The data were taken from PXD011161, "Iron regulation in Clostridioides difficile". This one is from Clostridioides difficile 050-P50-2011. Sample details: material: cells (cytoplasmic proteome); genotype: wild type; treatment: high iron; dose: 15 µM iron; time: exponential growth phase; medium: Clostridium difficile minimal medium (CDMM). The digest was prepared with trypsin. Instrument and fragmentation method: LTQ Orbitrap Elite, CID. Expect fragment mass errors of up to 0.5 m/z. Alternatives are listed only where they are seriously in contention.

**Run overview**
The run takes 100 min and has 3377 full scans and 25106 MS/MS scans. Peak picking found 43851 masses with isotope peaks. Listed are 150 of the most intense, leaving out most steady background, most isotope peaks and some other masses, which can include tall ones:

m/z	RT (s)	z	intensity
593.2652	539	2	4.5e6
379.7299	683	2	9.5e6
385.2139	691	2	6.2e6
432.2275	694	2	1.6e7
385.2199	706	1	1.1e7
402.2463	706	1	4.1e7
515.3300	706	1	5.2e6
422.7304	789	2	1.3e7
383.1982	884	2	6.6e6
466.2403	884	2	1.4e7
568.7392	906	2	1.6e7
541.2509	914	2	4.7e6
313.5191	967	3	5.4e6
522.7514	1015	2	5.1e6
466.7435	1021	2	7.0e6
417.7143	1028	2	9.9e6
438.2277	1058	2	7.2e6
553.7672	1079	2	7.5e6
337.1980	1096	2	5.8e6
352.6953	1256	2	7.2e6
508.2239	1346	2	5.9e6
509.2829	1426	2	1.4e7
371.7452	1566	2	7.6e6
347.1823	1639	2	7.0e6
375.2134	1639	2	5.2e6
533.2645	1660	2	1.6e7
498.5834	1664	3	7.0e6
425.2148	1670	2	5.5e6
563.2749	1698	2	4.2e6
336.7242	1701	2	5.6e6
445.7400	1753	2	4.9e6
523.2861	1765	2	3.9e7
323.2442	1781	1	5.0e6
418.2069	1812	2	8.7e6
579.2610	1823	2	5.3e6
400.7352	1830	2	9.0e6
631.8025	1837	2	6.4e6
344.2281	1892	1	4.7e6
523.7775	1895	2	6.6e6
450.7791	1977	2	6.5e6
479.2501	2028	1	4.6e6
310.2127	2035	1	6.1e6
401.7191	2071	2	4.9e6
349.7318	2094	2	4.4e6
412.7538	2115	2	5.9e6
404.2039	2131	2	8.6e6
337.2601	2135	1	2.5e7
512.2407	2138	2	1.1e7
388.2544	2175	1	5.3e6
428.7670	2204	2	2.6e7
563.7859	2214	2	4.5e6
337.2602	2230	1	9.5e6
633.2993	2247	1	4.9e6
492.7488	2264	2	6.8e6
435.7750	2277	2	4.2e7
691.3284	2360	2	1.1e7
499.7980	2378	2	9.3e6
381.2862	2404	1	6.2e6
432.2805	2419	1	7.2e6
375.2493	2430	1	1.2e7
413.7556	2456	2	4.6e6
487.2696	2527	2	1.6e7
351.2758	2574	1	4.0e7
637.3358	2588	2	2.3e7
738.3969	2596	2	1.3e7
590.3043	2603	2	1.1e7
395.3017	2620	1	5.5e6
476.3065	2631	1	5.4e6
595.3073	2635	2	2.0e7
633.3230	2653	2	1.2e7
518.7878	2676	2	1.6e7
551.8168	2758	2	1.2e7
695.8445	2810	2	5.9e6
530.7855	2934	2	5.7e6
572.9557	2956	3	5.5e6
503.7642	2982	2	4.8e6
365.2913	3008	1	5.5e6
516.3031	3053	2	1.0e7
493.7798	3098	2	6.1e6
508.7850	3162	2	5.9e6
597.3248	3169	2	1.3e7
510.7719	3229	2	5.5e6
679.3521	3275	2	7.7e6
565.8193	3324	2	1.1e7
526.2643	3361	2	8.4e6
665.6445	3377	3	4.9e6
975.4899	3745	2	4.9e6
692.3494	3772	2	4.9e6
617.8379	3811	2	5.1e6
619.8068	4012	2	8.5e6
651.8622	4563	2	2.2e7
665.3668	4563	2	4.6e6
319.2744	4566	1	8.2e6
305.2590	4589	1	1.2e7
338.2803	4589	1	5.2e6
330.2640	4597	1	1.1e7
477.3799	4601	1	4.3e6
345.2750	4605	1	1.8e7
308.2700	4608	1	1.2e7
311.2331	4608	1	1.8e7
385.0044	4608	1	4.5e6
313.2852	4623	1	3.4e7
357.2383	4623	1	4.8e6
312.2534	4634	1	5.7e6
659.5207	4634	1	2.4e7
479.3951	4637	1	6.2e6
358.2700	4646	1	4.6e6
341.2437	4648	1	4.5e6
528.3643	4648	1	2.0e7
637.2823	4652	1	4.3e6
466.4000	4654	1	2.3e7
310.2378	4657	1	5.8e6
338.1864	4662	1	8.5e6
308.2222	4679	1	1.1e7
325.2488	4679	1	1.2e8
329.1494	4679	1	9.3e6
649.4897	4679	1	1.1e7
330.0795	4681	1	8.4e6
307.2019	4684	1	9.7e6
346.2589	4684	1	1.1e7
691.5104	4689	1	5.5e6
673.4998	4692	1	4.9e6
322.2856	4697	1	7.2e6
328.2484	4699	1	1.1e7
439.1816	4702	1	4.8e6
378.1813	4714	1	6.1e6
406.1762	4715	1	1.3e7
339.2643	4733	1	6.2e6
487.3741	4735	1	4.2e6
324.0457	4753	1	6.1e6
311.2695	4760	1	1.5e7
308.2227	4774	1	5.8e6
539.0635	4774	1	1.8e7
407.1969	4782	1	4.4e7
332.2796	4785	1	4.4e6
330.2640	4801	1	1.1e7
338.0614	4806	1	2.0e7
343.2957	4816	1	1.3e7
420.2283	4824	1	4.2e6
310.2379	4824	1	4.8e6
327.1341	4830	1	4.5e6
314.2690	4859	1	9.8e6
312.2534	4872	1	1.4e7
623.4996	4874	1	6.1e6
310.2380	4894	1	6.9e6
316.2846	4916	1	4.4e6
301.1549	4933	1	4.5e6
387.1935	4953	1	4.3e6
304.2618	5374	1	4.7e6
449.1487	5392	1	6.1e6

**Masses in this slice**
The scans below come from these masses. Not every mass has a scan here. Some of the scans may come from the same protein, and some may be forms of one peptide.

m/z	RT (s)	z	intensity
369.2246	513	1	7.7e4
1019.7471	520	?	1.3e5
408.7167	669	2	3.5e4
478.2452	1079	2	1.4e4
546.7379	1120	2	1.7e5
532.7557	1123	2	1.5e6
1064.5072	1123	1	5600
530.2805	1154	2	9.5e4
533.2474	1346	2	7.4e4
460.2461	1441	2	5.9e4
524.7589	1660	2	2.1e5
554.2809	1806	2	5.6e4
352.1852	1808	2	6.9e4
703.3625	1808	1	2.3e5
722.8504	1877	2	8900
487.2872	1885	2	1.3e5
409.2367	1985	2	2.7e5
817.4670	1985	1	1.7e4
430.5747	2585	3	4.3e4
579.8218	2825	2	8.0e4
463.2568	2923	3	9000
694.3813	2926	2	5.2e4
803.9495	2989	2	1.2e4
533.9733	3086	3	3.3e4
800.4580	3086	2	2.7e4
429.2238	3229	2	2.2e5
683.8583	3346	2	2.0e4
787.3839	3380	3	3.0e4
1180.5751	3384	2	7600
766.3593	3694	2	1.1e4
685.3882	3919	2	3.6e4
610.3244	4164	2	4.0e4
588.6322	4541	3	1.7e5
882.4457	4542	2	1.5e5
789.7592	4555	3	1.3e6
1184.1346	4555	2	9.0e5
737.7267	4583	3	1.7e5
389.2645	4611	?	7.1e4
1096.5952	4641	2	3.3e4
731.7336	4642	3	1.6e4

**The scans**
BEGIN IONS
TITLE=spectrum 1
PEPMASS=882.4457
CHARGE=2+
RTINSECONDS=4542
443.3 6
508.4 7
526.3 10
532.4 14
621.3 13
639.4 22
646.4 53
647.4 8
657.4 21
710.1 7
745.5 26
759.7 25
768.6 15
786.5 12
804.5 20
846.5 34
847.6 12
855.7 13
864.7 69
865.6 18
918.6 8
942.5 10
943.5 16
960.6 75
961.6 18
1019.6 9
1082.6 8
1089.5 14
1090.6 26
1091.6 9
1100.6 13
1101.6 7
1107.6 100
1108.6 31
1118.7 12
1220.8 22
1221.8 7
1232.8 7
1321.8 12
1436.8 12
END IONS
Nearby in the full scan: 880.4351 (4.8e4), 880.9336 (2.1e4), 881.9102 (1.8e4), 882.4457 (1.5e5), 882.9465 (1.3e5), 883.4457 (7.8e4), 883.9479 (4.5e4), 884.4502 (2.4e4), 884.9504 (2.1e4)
Best hit: EVVDTLFNTVNDIER
Reliability: firm, 99%
Other contenders: none in contention
Assigned peaks:
ion	m/z
y_4	532.4
y_5 +N	646.4
y_6 +V	745.5
y_7 +T	846.5
y_8 +N	960.6
y_9 +F	1107.6
y_10 +L	1220.8
y_11 +T	1321.8
y_12 +D	1436.8
y_13(2+) +V	768.6
b_4	443.3
b_6 +TL	657.4
b_7 +F	804.5
b_8 +N	918.6
b_9 +T	1019.6
b_10 +V	1118.7
b_11 +N	1232.8
y_8-18	942.5
y_8-17	943.5
y_9-18	1089.5
y_9-17	1090.6
y_12-18(2+)	710.1
b_5-18	526.3
b_6-18	639.4
b_7-18	786.5
b_10-18	1100.6
y_5 13C	647.4
y_7 13C	847.6
y_8 13C	961.6
y_9-17 13C	1091.6
y_9 13C	1108.6
y_10 13C	1221.8

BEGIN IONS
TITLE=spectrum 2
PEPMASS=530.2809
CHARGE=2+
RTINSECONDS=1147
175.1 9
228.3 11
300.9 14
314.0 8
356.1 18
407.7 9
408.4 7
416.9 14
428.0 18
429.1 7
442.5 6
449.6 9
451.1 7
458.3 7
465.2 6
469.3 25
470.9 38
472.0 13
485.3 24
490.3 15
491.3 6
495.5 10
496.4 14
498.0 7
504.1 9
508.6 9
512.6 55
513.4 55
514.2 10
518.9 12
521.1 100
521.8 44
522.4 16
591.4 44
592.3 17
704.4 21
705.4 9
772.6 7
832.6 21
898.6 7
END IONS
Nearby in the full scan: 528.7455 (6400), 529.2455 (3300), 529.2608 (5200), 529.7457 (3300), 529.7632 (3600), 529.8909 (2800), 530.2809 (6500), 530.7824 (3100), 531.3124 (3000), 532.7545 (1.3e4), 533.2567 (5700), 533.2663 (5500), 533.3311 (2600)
Best hit: LNQLTSNNR
Reliability: firm, 99%
Other contenders: none in contention
Assigned peaks:
ion	m/z
y_1 +R	175.1
y_4 +SNN	490.3
y_5 +T	591.4
y_6 +L	704.4
y_7 +Q	832.6
y_7(2+)	416.9
b_2 +LN	228.3
b_4 +QL	469.3
p-18(2+)	521.1
y_4 13C	491.3
y_5 13C	592.3
y_6 13C	705.4

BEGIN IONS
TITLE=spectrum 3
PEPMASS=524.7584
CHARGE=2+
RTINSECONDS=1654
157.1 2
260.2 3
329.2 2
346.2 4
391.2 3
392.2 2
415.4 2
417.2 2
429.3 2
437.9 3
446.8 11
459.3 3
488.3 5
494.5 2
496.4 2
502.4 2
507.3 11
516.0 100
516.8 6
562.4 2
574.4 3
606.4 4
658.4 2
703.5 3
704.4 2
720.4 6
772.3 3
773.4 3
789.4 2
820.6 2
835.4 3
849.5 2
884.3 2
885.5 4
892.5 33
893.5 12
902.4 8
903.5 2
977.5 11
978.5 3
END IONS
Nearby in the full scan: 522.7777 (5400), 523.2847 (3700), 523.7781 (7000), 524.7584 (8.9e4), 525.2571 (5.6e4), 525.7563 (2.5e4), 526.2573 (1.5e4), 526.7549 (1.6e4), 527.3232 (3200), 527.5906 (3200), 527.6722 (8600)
Best hit: GVGDNSQMIK
Reliability: firm, 99%
Other contenders: none in contention
Assigned peaks:
ion	m/z
y_2 +IK	260.2
y_3 +M	391.2
y_5 +SQ	606.4
y_6 +N	720.4
y_7 +D	835.4
y_8 +G	892.5
y_8(2+)	446.8
y_9(2+) +V	496.4
b_2 +GV	157.1
b_4 +GD	329.2
b_7 +NSQ	658.4
b_8 +M	789.4
b_9 +I	902.4
y_6-17	703.5
b_8-17	772.3
b_9-17	885.5
p-18(2+)	516.0
y_6-17 13C	704.4
y_8 13C	893.5
b_9 13C	903.5

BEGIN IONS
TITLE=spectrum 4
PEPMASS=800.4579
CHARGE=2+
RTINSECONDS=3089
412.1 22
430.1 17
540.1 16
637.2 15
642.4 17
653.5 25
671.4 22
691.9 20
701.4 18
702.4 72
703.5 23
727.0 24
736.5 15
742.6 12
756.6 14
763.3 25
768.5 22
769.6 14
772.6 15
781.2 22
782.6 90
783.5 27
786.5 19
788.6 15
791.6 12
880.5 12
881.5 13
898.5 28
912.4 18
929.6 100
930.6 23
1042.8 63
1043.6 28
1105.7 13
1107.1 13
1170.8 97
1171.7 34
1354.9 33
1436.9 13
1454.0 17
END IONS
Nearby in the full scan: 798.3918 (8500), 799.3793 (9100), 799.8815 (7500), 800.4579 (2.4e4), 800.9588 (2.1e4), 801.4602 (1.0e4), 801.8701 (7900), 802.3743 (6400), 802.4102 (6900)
Best hit: GASTIQLQVNQTIVK
Reliability: firm, 99%
Other contenders: none in contention
Assigned peaks:
ion	m/z
y_6	702.4
y_8 +QV	929.6
y_9 +L	1042.8
y_10 +Q	1170.8
y_11(2+) +I	642.4
y_13(2+) +ST	736.5
b_7	671.4
b_9 +QV	898.5
b_13	1354.9
b_7-18	653.5
b_9-18	880.5
b_9-17	881.5
b_14-17	1436.9
b_14 or y_13-18	1454.0
p-18(2+)	791.6
y_6 13C	703.5
y_8 13C	930.6
y_9 13C	1043.6
y_10 13C	1171.7

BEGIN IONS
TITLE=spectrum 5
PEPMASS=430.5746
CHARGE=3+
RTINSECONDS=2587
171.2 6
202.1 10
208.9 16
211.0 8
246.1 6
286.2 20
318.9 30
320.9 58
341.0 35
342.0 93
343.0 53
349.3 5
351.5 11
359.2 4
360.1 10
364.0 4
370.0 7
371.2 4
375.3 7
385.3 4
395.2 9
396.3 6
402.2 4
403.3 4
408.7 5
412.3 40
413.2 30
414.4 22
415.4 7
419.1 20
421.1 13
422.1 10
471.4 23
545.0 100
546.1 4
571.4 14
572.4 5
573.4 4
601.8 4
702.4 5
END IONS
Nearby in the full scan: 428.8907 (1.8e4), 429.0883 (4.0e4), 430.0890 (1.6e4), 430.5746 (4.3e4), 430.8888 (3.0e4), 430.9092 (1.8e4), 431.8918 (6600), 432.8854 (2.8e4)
Best hit: SNFLKEPVEVK
Reliability: firm, 99%
Other contenders: none in contention
Assigned peaks:
ion	m/z
y_2 +VK	246.1
y_3 +E	375.3
y_5 +PV	571.4
y_5(2+)	286.2
y_8(2+) +LKE	471.4
y_9(2+) +F	545.0
b_2 +SN	202.1
b_3 +F	349.3
b_6(2+) +LKE	360.1
b_7(2+) +P	408.7
b_6-17	702.4
a_3	320.9

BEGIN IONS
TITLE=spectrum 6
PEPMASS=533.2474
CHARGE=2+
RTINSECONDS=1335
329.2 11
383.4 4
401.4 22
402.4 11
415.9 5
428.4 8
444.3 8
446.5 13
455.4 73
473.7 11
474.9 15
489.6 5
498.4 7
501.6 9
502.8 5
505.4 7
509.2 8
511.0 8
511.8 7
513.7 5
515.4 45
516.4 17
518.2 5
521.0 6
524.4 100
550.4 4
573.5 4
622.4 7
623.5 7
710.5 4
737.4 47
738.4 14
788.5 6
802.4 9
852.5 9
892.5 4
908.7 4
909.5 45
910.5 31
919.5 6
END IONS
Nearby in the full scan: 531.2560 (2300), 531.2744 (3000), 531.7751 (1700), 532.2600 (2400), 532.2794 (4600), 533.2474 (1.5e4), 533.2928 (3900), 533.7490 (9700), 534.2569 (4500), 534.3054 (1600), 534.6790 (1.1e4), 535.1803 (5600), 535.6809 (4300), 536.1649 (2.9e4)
Compared with scan 3, the neutral mass is about 16.98 Da heavier. The peaks in common include scan 3's b_4. Shifted by that mass, divided by the ion's charge: scan 3's b_9 to 919.5, y_6 to 737.4, y_7 to 852.5, y_8 to 909.5, y_8(2+) to 455.4.
Best hit: GVGDN[Deamidated]SQM[Oxidation]IK
Reliability: good, 90%
Other contenders: GVGDNSQ[Deamidated]M[Oxidation]IK (speculative, 10%)
These differ only in where the modification sits.
Assigned peaks under the best match:
ion	m/z
y_5	622.4
y_6 +N[Deamidated]	737.4
y_7 +D	852.5
y_8 +G	909.5
y_8(2+)	455.4
b_4	329.2
b_5 +N[Deamidated]	444.3
b_9	919.5
y_8-17	892.5
y_8-18(2+)	446.5
b_8-18	788.5
p-18(2+)	524.4
y_6 13C	738.4
y_8 13C	910.5

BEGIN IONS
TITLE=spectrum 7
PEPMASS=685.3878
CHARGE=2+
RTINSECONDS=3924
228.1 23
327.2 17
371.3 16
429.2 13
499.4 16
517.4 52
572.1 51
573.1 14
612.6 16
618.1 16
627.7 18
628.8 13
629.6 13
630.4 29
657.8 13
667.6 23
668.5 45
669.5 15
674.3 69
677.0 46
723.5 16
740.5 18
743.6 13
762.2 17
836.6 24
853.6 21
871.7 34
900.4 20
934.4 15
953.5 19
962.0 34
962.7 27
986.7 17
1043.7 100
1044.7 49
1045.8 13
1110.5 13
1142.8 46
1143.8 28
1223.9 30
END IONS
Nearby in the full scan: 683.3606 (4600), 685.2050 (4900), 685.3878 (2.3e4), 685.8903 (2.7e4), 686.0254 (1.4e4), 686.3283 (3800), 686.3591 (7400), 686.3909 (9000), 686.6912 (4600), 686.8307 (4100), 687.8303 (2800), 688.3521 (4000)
Best hit: INVGDQLIEQLK
Reliability: firm, 99%
Other contenders: none in contention
Assigned peaks:
ion	m/z
y_4	517.4
y_5 +I	630.4
y_6 +L	743.6
y_7 +Q	871.7
y_8 +D	986.7
y_9 +G	1043.7
y_10 +V	1142.8
y_10(2+)	572.1
b_2 +IN	228.1
b_3 +V	327.2
b_5 +GD	499.4
b_7 +QL	740.5
b_8 +I	853.6
b_10 +EQ	1110.5
b_11 +L	1223.9
y_3-17	371.3
b_7-17	723.5
b_8-17	836.6
y_9 13C	1044.7
y_10 13C	1143.8

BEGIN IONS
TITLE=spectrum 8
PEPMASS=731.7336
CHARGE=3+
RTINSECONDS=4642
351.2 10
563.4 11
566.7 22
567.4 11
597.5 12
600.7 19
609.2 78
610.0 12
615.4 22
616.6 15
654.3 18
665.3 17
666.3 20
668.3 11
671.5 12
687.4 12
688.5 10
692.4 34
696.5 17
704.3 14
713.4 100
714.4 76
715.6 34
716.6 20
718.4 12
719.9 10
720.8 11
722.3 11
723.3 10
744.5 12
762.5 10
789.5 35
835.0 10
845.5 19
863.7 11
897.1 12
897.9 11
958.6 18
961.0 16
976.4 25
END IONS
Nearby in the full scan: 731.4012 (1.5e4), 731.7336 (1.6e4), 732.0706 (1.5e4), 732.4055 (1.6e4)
Best hit: GTLETLFTLPISNLELVM[Oxidation]GK as its M+1 isotope
Reliability: good, 90%
Other contenders: none in contention
Assigned peaks:
ion	m/z
y_3 +M[Oxidation]GK	351.2
y_5 +LV	563.4
y_6 +E	692.4
y_11(2+)	609.2
y_12(2+) +L	665.3
y_14(2+) +FT	789.5
y_17(2+) +ETL	961.0
b_6	615.4
b_7 +F	762.5
b_9 +TL	976.4
b_7-18	744.5
b_8-18	845.5
b_9-18	958.6

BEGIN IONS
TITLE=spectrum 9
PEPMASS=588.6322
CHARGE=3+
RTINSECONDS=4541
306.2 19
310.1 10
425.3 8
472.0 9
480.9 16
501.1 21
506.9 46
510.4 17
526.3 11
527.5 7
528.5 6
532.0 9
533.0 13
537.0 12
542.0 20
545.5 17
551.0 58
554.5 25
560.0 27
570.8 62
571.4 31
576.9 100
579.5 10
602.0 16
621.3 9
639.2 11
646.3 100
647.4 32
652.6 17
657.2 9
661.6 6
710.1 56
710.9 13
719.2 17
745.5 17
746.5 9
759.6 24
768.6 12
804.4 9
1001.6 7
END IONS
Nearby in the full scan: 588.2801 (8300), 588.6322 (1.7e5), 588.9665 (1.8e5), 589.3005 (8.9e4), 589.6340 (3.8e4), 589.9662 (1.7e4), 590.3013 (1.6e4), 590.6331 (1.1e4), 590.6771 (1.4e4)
Same neutral mass as scan 1, at another charge and at about the same time. Shared peaks include scan 1's b_6, b_7, y_4, y_5, y_6 and y_13(2+).
Best hit: EVVDTLFNTVNDIER
Reliability: firm, 99%
Other contenders: none in contention
Assigned peaks:
ion	m/z
y_4	532.0
y_5 +N	646.3
y_6 +V	745.5
y_8(2+) +NT	480.9
y_9(2+) +F	554.5
y_11(2+) +TL	661.6
y_12(2+) +D	719.2
y_13(2+) +V	768.6
b_6	657.2
b_7 +F	804.4
b_9(2+) +NT	510.4
b_10(2+) +V	560.0
y_8-18(2+)	472.0
y_9-18(2+)	545.5
y_10-18(2+)	602.0
b_3-18	310.1
b_4-18	425.3
b_5-18	526.3
b_6-18	639.2
b_9-18	1001.6
b_10-18(2+)	551.0
y_5 13C	647.4
y_6 13C	746.5

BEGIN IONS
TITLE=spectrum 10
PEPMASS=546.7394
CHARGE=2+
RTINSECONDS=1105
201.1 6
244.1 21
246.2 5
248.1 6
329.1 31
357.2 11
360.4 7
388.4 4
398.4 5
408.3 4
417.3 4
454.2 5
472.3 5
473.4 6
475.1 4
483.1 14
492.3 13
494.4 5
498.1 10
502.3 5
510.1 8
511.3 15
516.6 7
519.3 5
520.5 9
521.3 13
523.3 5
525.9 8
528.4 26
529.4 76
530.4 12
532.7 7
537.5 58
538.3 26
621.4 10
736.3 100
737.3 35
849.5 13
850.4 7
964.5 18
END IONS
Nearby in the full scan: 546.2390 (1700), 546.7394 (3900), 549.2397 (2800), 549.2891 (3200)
Best hit: AGDIDEDETK
Reliability: firm, 99%
Other contenders: none in contention
Assigned peaks:
ion	m/z
y_2 +TK	248.1
y_4 +DE	492.3
y_5 +E	621.4
y_6 +D	736.3
y_7 +I	849.5
y_8 +D	964.5
y_8(2+)	483.1
y_9(2+) +G	511.3
b_3 +AGD	244.1
b_4 +I	357.2
b_5 +D	472.3
y_4-17	475.1
y_9-18(2+)	502.3
b_5-18	454.2
a_4	329.1
p-18(2+)	537.5
y_6 13C	737.3
y_7 13C	850.4

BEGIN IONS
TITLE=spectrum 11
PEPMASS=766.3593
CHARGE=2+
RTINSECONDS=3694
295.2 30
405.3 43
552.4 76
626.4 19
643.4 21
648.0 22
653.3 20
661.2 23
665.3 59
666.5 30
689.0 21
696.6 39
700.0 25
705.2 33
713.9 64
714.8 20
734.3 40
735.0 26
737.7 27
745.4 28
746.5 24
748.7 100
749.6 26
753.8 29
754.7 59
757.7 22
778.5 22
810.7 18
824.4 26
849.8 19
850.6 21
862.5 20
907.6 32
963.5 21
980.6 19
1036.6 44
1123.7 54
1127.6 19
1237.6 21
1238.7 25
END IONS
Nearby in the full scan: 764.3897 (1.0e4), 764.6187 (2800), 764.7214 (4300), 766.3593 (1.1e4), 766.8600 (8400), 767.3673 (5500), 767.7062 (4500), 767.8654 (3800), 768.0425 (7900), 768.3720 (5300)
Best hit: M[Oxidation]FNSEEILFGNSK
Reliability: firm, 99%
Other contenders: none in contention
Assigned peaks:
ion	m/z
y_4	405.3
y_5 +F	552.4
y_6 +L	665.3
y_7 +I	778.5
y_8 +E	907.6
y_9 +E	1036.6
y_10 +S	1123.7
y_11 +N	1237.6
b_2 +M[Oxidation]F	295.2
b_8	980.6
b_9 +F	1127.6
b_8-17	963.5
p-18(2+)	757.7

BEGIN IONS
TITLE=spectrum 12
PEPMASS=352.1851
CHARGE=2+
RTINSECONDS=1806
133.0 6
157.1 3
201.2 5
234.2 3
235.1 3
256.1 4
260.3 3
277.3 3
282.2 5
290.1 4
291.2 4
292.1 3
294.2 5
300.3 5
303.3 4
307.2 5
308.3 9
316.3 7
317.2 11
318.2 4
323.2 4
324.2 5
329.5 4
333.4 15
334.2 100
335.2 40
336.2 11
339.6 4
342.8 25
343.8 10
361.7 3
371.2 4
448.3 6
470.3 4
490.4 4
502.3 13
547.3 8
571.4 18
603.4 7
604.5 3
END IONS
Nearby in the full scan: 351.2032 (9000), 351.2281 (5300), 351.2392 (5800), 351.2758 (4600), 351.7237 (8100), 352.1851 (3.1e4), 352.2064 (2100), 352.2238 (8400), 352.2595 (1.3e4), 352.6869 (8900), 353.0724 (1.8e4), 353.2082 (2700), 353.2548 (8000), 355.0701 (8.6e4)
Best hit: GVVDVTN
Reliability: firm, 98%
Other contenders: none in contention
Assigned peaks:
ion	m/z
y_1 +N	133.0
y_2 +T	234.2
y_3 +V	333.4
y_4 +D	448.3
y_5 +V	547.3
b_2 +GV	157.1
b_3 +V	256.1
b_4 +D	371.2
b_5 +V	470.3
b_6 +T	571.4
y_3-17	316.3

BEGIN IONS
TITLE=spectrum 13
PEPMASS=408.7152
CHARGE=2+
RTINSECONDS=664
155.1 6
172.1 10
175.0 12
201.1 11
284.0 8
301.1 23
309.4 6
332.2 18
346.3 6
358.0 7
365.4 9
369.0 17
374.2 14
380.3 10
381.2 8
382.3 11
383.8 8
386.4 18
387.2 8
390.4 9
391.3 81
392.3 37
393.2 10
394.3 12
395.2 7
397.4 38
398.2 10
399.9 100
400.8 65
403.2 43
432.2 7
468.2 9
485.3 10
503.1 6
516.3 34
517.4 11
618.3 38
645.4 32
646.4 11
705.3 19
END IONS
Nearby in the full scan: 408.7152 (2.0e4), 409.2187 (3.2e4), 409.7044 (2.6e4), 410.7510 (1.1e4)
Best hit: GNEIAGQK
Reliability: firm, 99%
Other contenders: none in contention
Assigned peaks:
ion	m/z
y_3 +GQK	332.2
y_4 +A	403.2
y_5 +I	516.3
y_6 +E	645.4
y_7(2+) +N	380.3
b_2 +GN	172.1
b_3 +E	301.1
b_5 +IA	485.3
b_2-17	155.1
b_3-17	284.0
b_5-17	468.2
p-18(2+)	399.9
y_5 13C	517.4
y_6 13C	646.4

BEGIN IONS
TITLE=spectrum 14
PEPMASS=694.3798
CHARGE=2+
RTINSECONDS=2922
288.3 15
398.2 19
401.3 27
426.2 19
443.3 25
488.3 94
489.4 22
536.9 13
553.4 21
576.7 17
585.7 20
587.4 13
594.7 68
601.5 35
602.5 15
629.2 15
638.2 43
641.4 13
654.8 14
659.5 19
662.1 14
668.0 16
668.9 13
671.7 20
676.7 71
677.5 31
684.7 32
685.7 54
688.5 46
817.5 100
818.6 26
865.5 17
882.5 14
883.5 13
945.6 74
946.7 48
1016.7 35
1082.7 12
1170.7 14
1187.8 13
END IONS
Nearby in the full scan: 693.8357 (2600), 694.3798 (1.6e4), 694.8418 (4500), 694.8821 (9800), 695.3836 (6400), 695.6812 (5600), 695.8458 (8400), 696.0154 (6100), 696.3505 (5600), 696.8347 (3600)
Best hit: LSGNAQESISLIR
Reliability: firm, 99%
Other contenders: none in contention
Assigned peaks:
ion	m/z
y_2 +IR	288.3
y_3 +L	401.3
y_4 +S	488.3
y_5 +I	601.5
y_6 +S	688.5
y_7 +E	817.5
y_8 +Q	945.6
y_9 +A	1016.7
y_11(2+) +GN	594.7
y_12(2+) +S	638.2
b_5	443.3
y_11-17	1170.7
b_5-17	426.2
b_6-18	553.4
b_9-18	882.5
p-18(2+)	685.7
y_4 13C	489.4
y_5 13C	602.5
y_7 13C	818.6
y_8 13C	946.7

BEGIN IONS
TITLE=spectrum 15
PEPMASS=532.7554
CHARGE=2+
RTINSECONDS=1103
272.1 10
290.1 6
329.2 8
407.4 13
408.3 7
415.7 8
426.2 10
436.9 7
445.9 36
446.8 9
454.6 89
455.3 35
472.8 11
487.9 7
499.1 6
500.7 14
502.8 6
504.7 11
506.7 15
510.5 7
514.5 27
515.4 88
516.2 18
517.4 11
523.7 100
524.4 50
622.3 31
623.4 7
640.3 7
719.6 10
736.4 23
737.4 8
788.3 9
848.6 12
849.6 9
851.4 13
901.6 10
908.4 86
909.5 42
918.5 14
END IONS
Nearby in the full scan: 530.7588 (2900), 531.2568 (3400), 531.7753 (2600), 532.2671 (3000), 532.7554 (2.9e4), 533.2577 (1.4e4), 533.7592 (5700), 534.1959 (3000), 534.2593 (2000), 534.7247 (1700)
Relative to scan 3, this peptide measures about 15.99 Da heavier. The peaks in common include that scan's b_4. Moved by the same mass: that scan's b_9 to 918.5, y_3 to 407.4, y_5 to 622.3, y_6 to 736.4, y_7 to 851.4.
Best hit: GVGDNSQM[Oxidation]IK
Reliability: firm, 99%
Other contenders: none in contention
Assigned peaks:
ion	m/z
y_3 +M[Oxidation]IK	407.4
y_5 +SQ	622.3
y_6 +N	736.4
y_7 +D	851.4
y_8 +G	908.4
y_8(2+)	454.6
b_4	329.2
b_9	918.5
b_7-18	640.3
b_8-17	788.3
b_5-17 or y_7(2+)	426.2
p-18(2+)	523.7
y_5 13C	623.4
y_6 13C	737.4
y_8 13C	909.5

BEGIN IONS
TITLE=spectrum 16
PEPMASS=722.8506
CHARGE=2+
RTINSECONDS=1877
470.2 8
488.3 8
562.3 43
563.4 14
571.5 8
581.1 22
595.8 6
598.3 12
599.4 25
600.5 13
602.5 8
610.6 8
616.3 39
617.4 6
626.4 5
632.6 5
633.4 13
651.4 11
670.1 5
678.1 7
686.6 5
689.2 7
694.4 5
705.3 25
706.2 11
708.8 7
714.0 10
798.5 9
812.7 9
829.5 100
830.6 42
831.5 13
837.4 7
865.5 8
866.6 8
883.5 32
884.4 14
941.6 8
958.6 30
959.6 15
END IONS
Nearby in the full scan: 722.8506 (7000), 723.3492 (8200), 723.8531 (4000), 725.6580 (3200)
Best hit: GDSNLEPVAPGSSSK
Reliability: good, 90%
Other contenders: none in contention
Assigned peaks:
ion	m/z
y_6	562.3
y_7 +A	633.4
y_9 +PV	829.5
y_10 +E	958.6
y_14(2+)	694.4
b_6	616.3
b_9 +PVA	883.5
b_5-17	470.2
b_6-18	598.3
b_6-17	599.4
b_9-18	865.5
p-18(2+)	714.0
y_6 13C	563.4
b_6-17 13C	600.5
b_6 13C	617.4
y_9 13C	830.6
b_9 13C	884.4
y_10 13C	959.6

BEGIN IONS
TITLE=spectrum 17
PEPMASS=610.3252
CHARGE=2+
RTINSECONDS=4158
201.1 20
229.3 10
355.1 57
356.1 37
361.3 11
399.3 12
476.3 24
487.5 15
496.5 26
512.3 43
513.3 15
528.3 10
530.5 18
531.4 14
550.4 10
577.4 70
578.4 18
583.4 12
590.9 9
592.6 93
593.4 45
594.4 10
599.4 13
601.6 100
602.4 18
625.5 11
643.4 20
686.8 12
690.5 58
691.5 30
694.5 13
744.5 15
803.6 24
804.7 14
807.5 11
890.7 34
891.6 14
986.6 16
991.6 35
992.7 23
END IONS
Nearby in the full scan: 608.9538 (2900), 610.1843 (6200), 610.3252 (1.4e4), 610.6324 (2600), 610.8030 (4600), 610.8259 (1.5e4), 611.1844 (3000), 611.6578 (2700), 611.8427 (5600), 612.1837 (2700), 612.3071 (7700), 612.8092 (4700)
Best hit: DLTSLITDDVK
Reliability: firm, 99%
Other contenders: none in contention
Assigned peaks:
ion	m/z
y_3 +DVK	361.3
y_4 +D	476.3
y_5 +T	577.4
y_6 +I	690.5
y_7 +L	803.6
y_8 +S	890.7
y_9 +T	991.6
y_9(2+)	496.5
b_2 +DL	229.3
b_5 +TSL	530.5
b_6 +I	643.4
b_7 +T	744.5
b_4-18	399.3
b_5-18	512.3
b_6-18	625.5
a_2	201.1
p-18(2+)	601.6
b_5-18 13C	513.3
y_5 13C	578.4
y_6 13C	691.5
y_7 13C	804.7
y_8 13C	891.6
y_9 13C	992.7

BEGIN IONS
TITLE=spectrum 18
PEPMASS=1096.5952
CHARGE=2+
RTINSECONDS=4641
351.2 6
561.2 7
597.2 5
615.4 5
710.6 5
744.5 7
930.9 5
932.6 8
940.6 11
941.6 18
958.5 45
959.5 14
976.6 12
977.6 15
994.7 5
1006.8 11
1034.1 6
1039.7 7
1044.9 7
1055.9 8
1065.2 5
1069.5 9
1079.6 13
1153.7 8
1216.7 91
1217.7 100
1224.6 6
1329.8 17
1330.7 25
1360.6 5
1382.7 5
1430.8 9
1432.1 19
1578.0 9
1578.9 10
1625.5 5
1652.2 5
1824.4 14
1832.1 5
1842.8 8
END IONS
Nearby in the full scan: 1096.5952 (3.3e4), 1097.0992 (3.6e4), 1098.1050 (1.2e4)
Best hit: GTLETLFTLPISNLELVM[Oxidation]GK
Reliability: good, 90%
Other contenders: none in contention
Assigned peaks:
ion	m/z
y_3 +M[Oxidation]GK	351.2
y_9	1006.8
y_11 +PI	1216.7
y_12 +L	1329.8
y_13 +T	1430.8
y_14 +F	1578.0
b_6	615.4
b_9 +FTL	976.6
b_7-18	744.5
b_9-18	958.5
b_9-18 13C	959.5
y_14 13C	1578.9

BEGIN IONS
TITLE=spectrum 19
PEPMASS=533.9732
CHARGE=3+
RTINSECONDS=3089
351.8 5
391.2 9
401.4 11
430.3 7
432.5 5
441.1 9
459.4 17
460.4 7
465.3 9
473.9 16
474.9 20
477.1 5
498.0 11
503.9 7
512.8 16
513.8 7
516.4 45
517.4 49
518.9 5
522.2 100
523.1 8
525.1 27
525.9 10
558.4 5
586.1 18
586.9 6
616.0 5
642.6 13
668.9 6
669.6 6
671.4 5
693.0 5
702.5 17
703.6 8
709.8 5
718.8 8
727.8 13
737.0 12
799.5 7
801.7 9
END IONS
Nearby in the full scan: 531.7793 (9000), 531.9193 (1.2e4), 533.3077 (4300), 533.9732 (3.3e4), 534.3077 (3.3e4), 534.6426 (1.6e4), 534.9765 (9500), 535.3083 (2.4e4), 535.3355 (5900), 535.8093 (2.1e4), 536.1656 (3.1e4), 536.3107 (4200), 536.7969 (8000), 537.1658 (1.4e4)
Same neutral mass as scan 4, in a different charge state and at about the same time. Recurring here: scan 4's b_7, y_6 and y_11(2+).
Best hit: GASTIQLQVNQTIVK
Reliability: firm, 99%
Other contenders: none in contention
Assigned peaks:
ion	m/z
y_6	702.5
y_7 +V	801.7
y_7(2+)	401.4
y_8(2+) +Q	465.3
y_9(2+) +L	522.2
y_10(2+) +Q	586.1
y_11(2+) +I	642.6
y_12(2+) +T	693.0
b_5	430.3
b_6 +Q	558.4
b_7 +L	671.4
b_8 +Q	799.5
b_8-18(2+)	391.2
b_9-18(2+)	441.1
b_10-18(2+)	498.0
b_14(2+) or y_13-18(2+)	727.8
y_6 13C	703.6

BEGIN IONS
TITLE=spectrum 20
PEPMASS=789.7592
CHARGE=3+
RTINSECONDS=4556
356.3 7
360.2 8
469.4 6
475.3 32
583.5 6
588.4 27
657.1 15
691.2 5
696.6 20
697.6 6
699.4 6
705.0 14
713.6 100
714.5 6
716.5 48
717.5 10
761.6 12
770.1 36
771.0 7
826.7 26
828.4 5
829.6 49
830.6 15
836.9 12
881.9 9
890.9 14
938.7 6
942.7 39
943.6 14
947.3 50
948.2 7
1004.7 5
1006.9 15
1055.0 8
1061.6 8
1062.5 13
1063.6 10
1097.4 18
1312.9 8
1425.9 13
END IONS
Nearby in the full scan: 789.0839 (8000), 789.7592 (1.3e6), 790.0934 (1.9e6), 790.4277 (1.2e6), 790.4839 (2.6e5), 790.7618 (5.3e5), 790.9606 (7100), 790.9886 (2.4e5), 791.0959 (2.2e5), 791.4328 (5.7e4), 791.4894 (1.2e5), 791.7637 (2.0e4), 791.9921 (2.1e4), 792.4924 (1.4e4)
Best hit: NQILNLTTDNANILLQIDNAR
Reliability: firm, 99%
Other contenders: none in contention
Assigned peaks:
ion	m/z
y_3 +NAR	360.2
y_4 +D	475.3
y_5 +I	588.4
y_6 +Q	716.5
y_7 +L	829.6
y_8 +L	942.7
y_15(2+)	836.9
y_18(2+) +LNL	1006.9
b_3 +NQI	356.3
b_4 +L	469.4
b_5 +N	583.5
b_6 +L	696.6
b_12	1312.9
b_12(2+)	657.1
b_13 +I	1425.9
b_13(2+)	713.6
b_14(2+) +L	770.1
b_15(2+) +L	826.7
b_16(2+) +Q	890.9
b_17(2+) +I	947.3
b_18(2+) +D	1004.7
b_19(2+) +N	1061.6
b_20(2+) +A	1097.4
y_6-17	699.4
b_16-18(2+)	881.9
b_6 13C	697.6
y_6 13C	717.5
y_7 13C	830.6
y_8 13C	943.6

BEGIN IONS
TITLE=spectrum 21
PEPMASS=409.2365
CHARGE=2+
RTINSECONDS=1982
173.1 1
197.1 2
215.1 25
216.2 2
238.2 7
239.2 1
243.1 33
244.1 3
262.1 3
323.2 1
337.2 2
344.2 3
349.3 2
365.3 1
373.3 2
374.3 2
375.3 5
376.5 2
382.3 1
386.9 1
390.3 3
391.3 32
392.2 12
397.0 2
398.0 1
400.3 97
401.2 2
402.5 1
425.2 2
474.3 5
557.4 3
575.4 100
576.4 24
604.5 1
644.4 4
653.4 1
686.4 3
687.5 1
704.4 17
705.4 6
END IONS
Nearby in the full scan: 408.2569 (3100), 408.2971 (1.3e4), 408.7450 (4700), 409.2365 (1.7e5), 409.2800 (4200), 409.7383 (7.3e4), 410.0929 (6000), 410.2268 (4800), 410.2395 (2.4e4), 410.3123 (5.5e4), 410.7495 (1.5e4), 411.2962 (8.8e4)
Best hit: IETVLDK
Reliability: firm, 99%
Other contenders: none in contention
Assigned peaks:
ion	m/z
y_2 +DK	262.1
y_3 +L	375.3
y_4 +V	474.3
y_5 +T	575.4
y_6 +E	704.4
b_2 +IE	243.1
b_3 +T	344.2
y_5-18	557.4
y_6-18	686.4
a_2	215.1
p-18(2+)	400.3
y_5 13C	576.4
y_6 13C	705.4

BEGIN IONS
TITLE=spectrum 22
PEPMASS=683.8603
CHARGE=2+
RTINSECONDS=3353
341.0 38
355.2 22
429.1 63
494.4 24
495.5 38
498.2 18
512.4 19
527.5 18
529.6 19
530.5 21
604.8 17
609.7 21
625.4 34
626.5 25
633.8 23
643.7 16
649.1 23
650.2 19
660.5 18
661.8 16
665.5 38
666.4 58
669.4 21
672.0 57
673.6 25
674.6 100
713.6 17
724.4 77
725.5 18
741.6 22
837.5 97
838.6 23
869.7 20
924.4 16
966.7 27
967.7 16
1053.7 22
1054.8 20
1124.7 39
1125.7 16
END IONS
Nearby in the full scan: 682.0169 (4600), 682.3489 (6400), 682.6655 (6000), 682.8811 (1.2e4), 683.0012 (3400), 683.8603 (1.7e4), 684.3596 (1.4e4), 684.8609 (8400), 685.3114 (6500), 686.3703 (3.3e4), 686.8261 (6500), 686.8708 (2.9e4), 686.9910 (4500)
Best hit: EIASEIDYSIVK
Reliability: firm, 99%
Other contenders: none in contention
Assigned peaks:
ion	m/z
y_5	609.7
y_6 +D	724.4
y_7 +I	837.5
y_8 +E	966.7
y_9 +S	1053.7
y_9(2+)	527.5
y_10 +A	1124.7
b_5	530.5
b_6 +I	643.7
b_5-18	512.4
b_6-18	625.4
p-18(2+)	674.6
y_6 13C	725.5
y_7 13C	838.6
y_8 13C	967.7
y_10 13C	1125.7

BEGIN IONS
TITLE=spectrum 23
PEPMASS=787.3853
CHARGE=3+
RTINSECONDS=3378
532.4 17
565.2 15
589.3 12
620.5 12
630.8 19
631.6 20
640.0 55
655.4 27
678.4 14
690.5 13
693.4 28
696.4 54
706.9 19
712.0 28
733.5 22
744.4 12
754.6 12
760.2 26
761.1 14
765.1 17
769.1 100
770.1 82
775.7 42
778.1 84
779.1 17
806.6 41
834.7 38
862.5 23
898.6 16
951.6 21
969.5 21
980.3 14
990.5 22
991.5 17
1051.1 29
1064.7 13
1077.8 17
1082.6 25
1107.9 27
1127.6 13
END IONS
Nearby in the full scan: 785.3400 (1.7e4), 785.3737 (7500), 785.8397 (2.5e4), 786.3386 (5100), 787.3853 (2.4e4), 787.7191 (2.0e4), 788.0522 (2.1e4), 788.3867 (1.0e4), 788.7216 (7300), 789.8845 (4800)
Best hit: SSINYQIYINSSQENSSNALK
Reliability: firm, 99%
Other contenders: none in contention
Assigned peaks:
ion	m/z
y_5	532.4
y_7 +NS	733.5
y_8 +E	862.5
y_9 +Q	990.5
y_12(2+) +NSS	640.0
y_13(2+) +I	696.4
y_14(2+) +Y	778.1
y_15(2+) +I	834.7
y_16(2+) +Q	898.6
y_17(2+) +Y	980.3
b_6	693.4
b_7 +I	806.6
b_8 +Y	969.5
b_9 +I	1082.6
b_19(2+)	1051.1
b_20(2+) +L	1107.9
y_9 13C	991.5

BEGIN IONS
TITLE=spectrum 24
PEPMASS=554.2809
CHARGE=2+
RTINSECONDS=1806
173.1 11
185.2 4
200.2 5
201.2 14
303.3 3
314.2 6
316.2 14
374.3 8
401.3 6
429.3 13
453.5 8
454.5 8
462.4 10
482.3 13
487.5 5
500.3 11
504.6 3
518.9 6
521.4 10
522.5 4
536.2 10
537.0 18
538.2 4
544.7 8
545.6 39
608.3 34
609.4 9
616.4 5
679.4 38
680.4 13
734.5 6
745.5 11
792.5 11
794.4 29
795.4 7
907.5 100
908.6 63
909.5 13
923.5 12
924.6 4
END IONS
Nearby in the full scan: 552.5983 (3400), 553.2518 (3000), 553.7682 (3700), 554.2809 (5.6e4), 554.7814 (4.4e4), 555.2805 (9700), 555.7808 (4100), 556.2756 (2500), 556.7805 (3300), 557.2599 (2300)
Best hit: TVDLASDATSK
Reliability: firm, 99%
Other contenders: none in contention
Assigned peaks:
ion	m/z
y_5	521.4
y_6 +S	608.3
y_7 +A	679.4
y_8 +L	792.5
y_9 +D	907.5
y_9(2+)	454.5
b_2 +TV	201.2
b_3 +D	316.2
b_4 +L	429.3
b_5 +A	500.3
b_5-18	482.3
a_2	173.1
a_4	401.3
a_8	745.5
p-18(2+)	545.6
y_5 13C	522.5
y_6 13C	609.4
y_7 13C	680.4
y_9 13C	908.6

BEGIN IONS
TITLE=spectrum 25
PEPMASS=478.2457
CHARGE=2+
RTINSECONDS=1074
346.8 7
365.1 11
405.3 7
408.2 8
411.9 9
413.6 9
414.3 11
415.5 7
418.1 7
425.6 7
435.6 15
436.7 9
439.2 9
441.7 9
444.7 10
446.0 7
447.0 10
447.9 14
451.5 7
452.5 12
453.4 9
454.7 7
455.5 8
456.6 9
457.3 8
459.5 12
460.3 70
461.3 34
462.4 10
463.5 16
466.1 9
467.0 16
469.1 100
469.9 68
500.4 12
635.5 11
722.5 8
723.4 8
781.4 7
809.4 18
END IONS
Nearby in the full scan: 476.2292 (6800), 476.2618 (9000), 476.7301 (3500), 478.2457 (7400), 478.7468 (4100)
Best hit: [Acetyl]-SVRYSSSK
Reliability: tentative, 60%
Other contenders: none in contention
Assigned peaks:
ion	m/z
y_4	408.2
b_5	635.5
b_6 +S	722.5
b_7 +S	809.4
a_7	781.4
p-18(2+)	469.1

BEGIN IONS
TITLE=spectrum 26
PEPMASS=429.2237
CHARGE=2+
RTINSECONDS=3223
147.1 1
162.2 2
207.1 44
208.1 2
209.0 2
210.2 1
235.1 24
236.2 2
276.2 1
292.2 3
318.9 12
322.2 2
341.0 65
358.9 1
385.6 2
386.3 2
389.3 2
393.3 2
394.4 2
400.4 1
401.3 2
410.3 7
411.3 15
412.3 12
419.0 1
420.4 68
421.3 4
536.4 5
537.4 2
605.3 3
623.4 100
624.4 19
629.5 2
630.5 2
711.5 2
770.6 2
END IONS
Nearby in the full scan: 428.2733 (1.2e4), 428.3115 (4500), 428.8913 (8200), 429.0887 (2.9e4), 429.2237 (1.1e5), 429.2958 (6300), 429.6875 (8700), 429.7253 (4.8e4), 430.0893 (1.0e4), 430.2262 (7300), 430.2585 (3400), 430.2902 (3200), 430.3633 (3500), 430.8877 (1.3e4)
Best hit: SFSFLEK
Reliability: firm, 99%
Other contenders: none in contention
Assigned peaks:
ion	m/z
y_2 +EK	276.2
y_3 +L	389.3
y_4 +F	536.4
y_5 +S	623.4
b_2 +SF	235.1
b_3 +S	322.2
y_5-18	605.3
a_2	207.1
p-18(2+)	420.4
y_4 13C	537.4
y_5 13C	624.4

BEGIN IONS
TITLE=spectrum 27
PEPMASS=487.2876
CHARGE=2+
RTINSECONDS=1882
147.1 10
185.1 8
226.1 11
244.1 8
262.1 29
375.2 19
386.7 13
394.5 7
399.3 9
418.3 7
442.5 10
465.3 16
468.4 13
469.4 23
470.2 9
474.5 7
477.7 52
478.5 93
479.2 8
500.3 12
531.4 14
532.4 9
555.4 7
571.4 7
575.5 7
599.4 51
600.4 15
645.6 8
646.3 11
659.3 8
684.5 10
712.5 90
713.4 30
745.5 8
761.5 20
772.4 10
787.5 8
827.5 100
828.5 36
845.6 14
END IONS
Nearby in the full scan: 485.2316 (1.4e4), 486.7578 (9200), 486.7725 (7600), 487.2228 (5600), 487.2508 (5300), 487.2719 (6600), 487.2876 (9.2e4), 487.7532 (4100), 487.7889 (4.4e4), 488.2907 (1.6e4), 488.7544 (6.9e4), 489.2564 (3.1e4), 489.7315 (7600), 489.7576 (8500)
Compared with scan 21, this peptide measures about 156.10 Da heavier. The peaks in common include that scan's y_2, y_3, y_4 and y_5. Moved by the same mass: scan 21's b_2 to 399.3 (b_3 here), b_3 to 500.3 (b_4 here).
Best hit: RIETVLDK
Reliability: firm, 99%
Other contenders: none in contention
Assigned peaks:
ion	m/z
y_1 +K	147.1
y_2 +D	262.1
y_3 +L	375.2
y_4 +V	474.5
y_5 +T	575.5
b_3 +RIE	399.3
b_4 +T	500.3
b_5 +V	599.4
b_6 +L	712.5
b_7 +D	827.5
y_2-18	244.1
a_5	571.4
p-18(2+)	478.5
b_5 13C	600.4
b_6 13C	713.4
b_7 13C	828.5

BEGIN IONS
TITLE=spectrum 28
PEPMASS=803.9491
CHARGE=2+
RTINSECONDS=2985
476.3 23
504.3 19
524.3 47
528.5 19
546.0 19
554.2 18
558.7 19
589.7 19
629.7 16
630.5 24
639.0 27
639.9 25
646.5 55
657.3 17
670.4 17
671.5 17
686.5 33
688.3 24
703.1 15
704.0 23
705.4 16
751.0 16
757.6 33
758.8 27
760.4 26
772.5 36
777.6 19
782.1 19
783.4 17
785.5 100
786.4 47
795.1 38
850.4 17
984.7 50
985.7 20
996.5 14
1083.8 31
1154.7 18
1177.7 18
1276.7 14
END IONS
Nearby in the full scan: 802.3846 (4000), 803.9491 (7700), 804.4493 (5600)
Best hit: ISDHAVNIAQQVIAK
Reliability: firm, 99%
Other contenders: none in contention
Assigned peaks:
ion	m/z
y_6	686.5
y_7 +A	757.6
y_9 +NI	984.7
y_10 +V	1083.8
y_11 +A	1154.7
y_12(2+) +H	646.5
y_13(2+) +D	704.0
b_5	524.3
b_8 +VNI	850.4
b_11 +AQQ	1177.7
b_12 +V	1276.7
b_12(2+)	639.0
p-18(2+)	795.1
y_9 13C	985.7

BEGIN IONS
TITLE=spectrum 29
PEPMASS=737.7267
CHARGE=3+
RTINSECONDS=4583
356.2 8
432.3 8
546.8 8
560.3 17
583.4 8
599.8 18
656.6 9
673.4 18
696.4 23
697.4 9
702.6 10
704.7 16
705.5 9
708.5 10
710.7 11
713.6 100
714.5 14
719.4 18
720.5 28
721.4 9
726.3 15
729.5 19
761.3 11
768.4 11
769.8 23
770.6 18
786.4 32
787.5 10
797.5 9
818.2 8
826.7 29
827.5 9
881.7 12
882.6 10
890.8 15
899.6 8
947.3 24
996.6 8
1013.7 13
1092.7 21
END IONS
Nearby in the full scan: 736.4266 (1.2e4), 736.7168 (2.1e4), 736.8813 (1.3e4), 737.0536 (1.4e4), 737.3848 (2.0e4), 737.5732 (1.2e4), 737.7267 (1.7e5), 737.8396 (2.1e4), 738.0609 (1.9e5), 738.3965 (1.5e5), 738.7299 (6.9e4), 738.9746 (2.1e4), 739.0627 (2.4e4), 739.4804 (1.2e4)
Compared with scan 20, this peptide measures about 156.10 Da lighter. The peaks in common include scan 20's b_3, b_5, b_6, b_13(2+), b_15(2+), b_16(2+) and b_17(2+). Shifted by that mass: scan 20's y_5 to 432.3 (y_4 here), y_6 to 560.3 (y_5 here), y_7 to 673.4 (y_6 here), y_8 to 786.4 (y_7 here).
Best hit: NQILNLTTDNANILLQIDNA
Reliability: firm, 99%
Other contenders: none in contention
Assigned peaks:
ion	m/z
y_4	432.3
y_5 +Q	560.3
y_6 +L	673.4
y_7 +L	786.4
y_8 +I	899.6
y_9 +N	1013.7
b_3 +NQI	356.2
b_5 +LN	583.4
b_6 +L	696.4
b_7 +T	797.5
b_11(2+)	599.8
b_13(2+) +NI	713.6
b_15(2+) +LL	826.7
b_16(2+) +Q	890.8
b_17(2+) +I	947.3
y_7-18	768.4
b_16-18(2+)	881.7
b_6 13C	697.4
y_7 13C	787.5

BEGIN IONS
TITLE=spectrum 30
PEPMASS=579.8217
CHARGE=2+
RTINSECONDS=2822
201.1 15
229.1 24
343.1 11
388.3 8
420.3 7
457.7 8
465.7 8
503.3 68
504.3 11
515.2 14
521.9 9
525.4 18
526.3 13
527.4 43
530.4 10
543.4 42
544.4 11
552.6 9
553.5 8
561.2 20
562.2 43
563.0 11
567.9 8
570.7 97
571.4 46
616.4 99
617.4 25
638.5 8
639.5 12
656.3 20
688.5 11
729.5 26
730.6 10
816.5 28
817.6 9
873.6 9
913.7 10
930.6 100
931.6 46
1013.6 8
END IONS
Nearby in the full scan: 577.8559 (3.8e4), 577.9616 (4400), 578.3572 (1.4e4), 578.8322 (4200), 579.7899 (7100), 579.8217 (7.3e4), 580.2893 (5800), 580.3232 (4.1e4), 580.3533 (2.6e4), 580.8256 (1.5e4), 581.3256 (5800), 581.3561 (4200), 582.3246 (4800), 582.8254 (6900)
Best hit: VENSLIDLQK
Reliability: firm, 99%
Other contenders: none in contention
Assigned peaks:
ion	m/z
y_3 +LQK	388.3
y_4 +D	503.3
y_5 +I	616.4
y_6 +L	729.5
y_7 +S	816.5
y_8 +N	930.6
y_8(2+)	465.7
y_9(2+) +E	530.4
b_2 +VE	229.1
b_3 +N	343.1
b_5 +SL	543.4
b_6 +I	656.3
b_6-18	638.5
b_6-17	639.5
a_2	201.1
p-18(2+)	570.7
y_4 13C	504.3
b_5 13C	544.4
y_5 13C	617.4
y_6 13C	730.6
y_7 13C	817.6
y_8 13C	931.6

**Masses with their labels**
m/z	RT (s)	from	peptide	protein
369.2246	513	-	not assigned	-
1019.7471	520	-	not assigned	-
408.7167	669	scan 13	GNEIAGQK	YhgE/Pip domain-containing protein (A0A9P3YSC2)
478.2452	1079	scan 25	[Acetyl]-SVRYSSSK (uncertain)	KRT10 of Homo sapiens (or a close relative), a contaminant, if the peptide is right
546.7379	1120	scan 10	AGDIDEDETK	Sodium:phosphate symporter (A0AB74R1N9)
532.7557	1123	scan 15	GVGDNSQM[Oxidation]IK	ABC transporter sugar-family permease (A0AB74QH70)
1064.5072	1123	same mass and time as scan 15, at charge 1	GVGDNSQM[Oxidation]IK	ABC transporter sugar-family permease (A0AB74QH70)
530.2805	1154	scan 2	LNQLTSNNR	YhgE/Pip domain-containing protein (A0A9P3YSC2)
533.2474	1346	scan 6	GVGDN[Deamidated]SQM[Oxidation]IK (site uncertain)	ABC transporter sugar-family permease (A0AB74QH70)
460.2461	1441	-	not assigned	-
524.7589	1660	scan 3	GVGDNSQMIK	ABC transporter sugar-family permease (A0AB74QH70)
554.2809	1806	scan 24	TVDLASDATSK	YhgE/Pip domain-containing protein (A0A9P3YSC2)
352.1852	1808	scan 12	GVVDVTN	ABC transporter sugar-family permease (A0AB74QH70)
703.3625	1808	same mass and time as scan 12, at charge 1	GVVDVTN	ABC transporter sugar-family permease (A0AB74QH70)
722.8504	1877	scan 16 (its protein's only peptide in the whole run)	GDSNLEPVAPGSSSK	amiC (rests on one peptide)
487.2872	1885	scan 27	RIETVLDK	ABC transporter permease (A0AB74QCT4)
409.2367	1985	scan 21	IETVLDK	ABC transporter permease (A0AB74QCT4)
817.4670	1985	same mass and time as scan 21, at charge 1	IETVLDK	ABC transporter permease (A0AB74QCT4)
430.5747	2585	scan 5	SNFLKEPVEVK	YhgE/Pip domain-containing protein (A0A9P3YSC2)
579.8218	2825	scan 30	VENSLIDLQK	YhgE/Pip domain-containing protein (A0A9P3YSC2)
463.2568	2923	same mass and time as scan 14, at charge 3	LSGNAQESISLIR	YhgE/Pip domain-containing protein (A0A9P3YSC2)
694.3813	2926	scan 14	LSGNAQESISLIR	YhgE/Pip domain-containing protein (A0A9P3YSC2)
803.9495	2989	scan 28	ISDHAVNIAQQVIAK	Sodium:phosphate symporter (A0AB74R1N9)
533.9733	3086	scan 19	GASTIQLQVNQTIVK	YhgE/Pip domain-containing protein (A0A9P3YSC2)
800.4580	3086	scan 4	GASTIQLQVNQTIVK	YhgE/Pip domain-containing protein (A0A9P3YSC2)
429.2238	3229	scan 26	SFSFLEK	ABC transporter permease (A0AB74QCT4)
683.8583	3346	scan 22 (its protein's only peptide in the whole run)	EIASEIDYSIVK	wcaJ (rests on one peptide)
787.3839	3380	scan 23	SSINYQIYINSSQENSSNALK	ABC transporter permease (A0AB74QCT4)
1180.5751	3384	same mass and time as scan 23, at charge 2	SSINYQIYINSSQENSSNALK	ABC transporter permease (A0AB74QCT4)
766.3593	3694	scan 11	M[Oxidation]FNSEEILFGNSK	ABC transporter permease (A0AB74QCT4)
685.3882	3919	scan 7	INVGDQLIEQLK	YhgE/Pip domain-containing protein (A0A9P3YSC2)
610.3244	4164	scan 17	DLTSLITDDVK	YhgE/Pip domain-containing protein (A0A9P3YSC2)
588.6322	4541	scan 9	EVVDTLFNTVNDIER	Sodium:phosphate symporter (A0AB74R1N9)
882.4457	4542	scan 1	EVVDTLFNTVNDIER	Sodium:phosphate symporter (A0AB74R1N9)
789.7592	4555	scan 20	NQILNLTTDNANILLQIDNAR	KRT10 of Homo sapiens (or a close relative), a contaminant
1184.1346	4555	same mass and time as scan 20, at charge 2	NQILNLTTDNANILLQIDNAR	KRT10 of Homo sapiens (or a close relative), a contaminant
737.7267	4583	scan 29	NQILNLTTDNANILLQIDNA	KRT10 of Homo sapiens (or a close relative), a contaminant
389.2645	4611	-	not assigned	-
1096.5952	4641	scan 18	GTLETLFTLPISNLELVM[Oxidation]GK	ABC transporter permease (A0AB74QCT4)
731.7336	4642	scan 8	GTLETLFTLPISNLELVM[Oxidation]GK as its M+1 isotope	ABC transporter permease (A0AB74QCT4)

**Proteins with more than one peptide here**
- Scans 1, 9, 10 and 28: 3 peptides of Sodium:phosphate symporter (SAMEA1402366_01250, A0AB74R1N9). These scans cover residues 311-320, 405-419 and 523-537 of its 542 residues.
- Scans 2, 4, 5, 7, 13, 14, 17, 19, 24 and 30: 9 peptides of YhgE/Pip domain-containing protein (KRQ00_002799, A0A9P3YSC2). These scans cover residues 90-109, 146-156, 179-193, 220-229, 237-247, 354-362, 469-481 and 522-532 of its 742 residues.
- Scans 3, 6, 12 and 15: 2 peptides of ABC transporter sugar-family permease (SAMEA1402399_01979, A0AB74QH70). These scans cover residues 153-162 and 294-300 of its 300 residues.
- Scans 8, 11, 18, 21, 23, 26 and 27: 6 peptides of ABC transporter permease (SAMEA1402399_02418, A0AB74QCT4). These scans cover residues 121-149, 222-241 and 397-416 of its 686 residues.
- Scans 20 and 29: 2 peptides of Keratin, type I cytoskeletal 10 (KRT10, P13645, Homo sapiens), a common contaminant. These scans cover residues 208-228 of its 584 residues. Scan 25 may belong here too.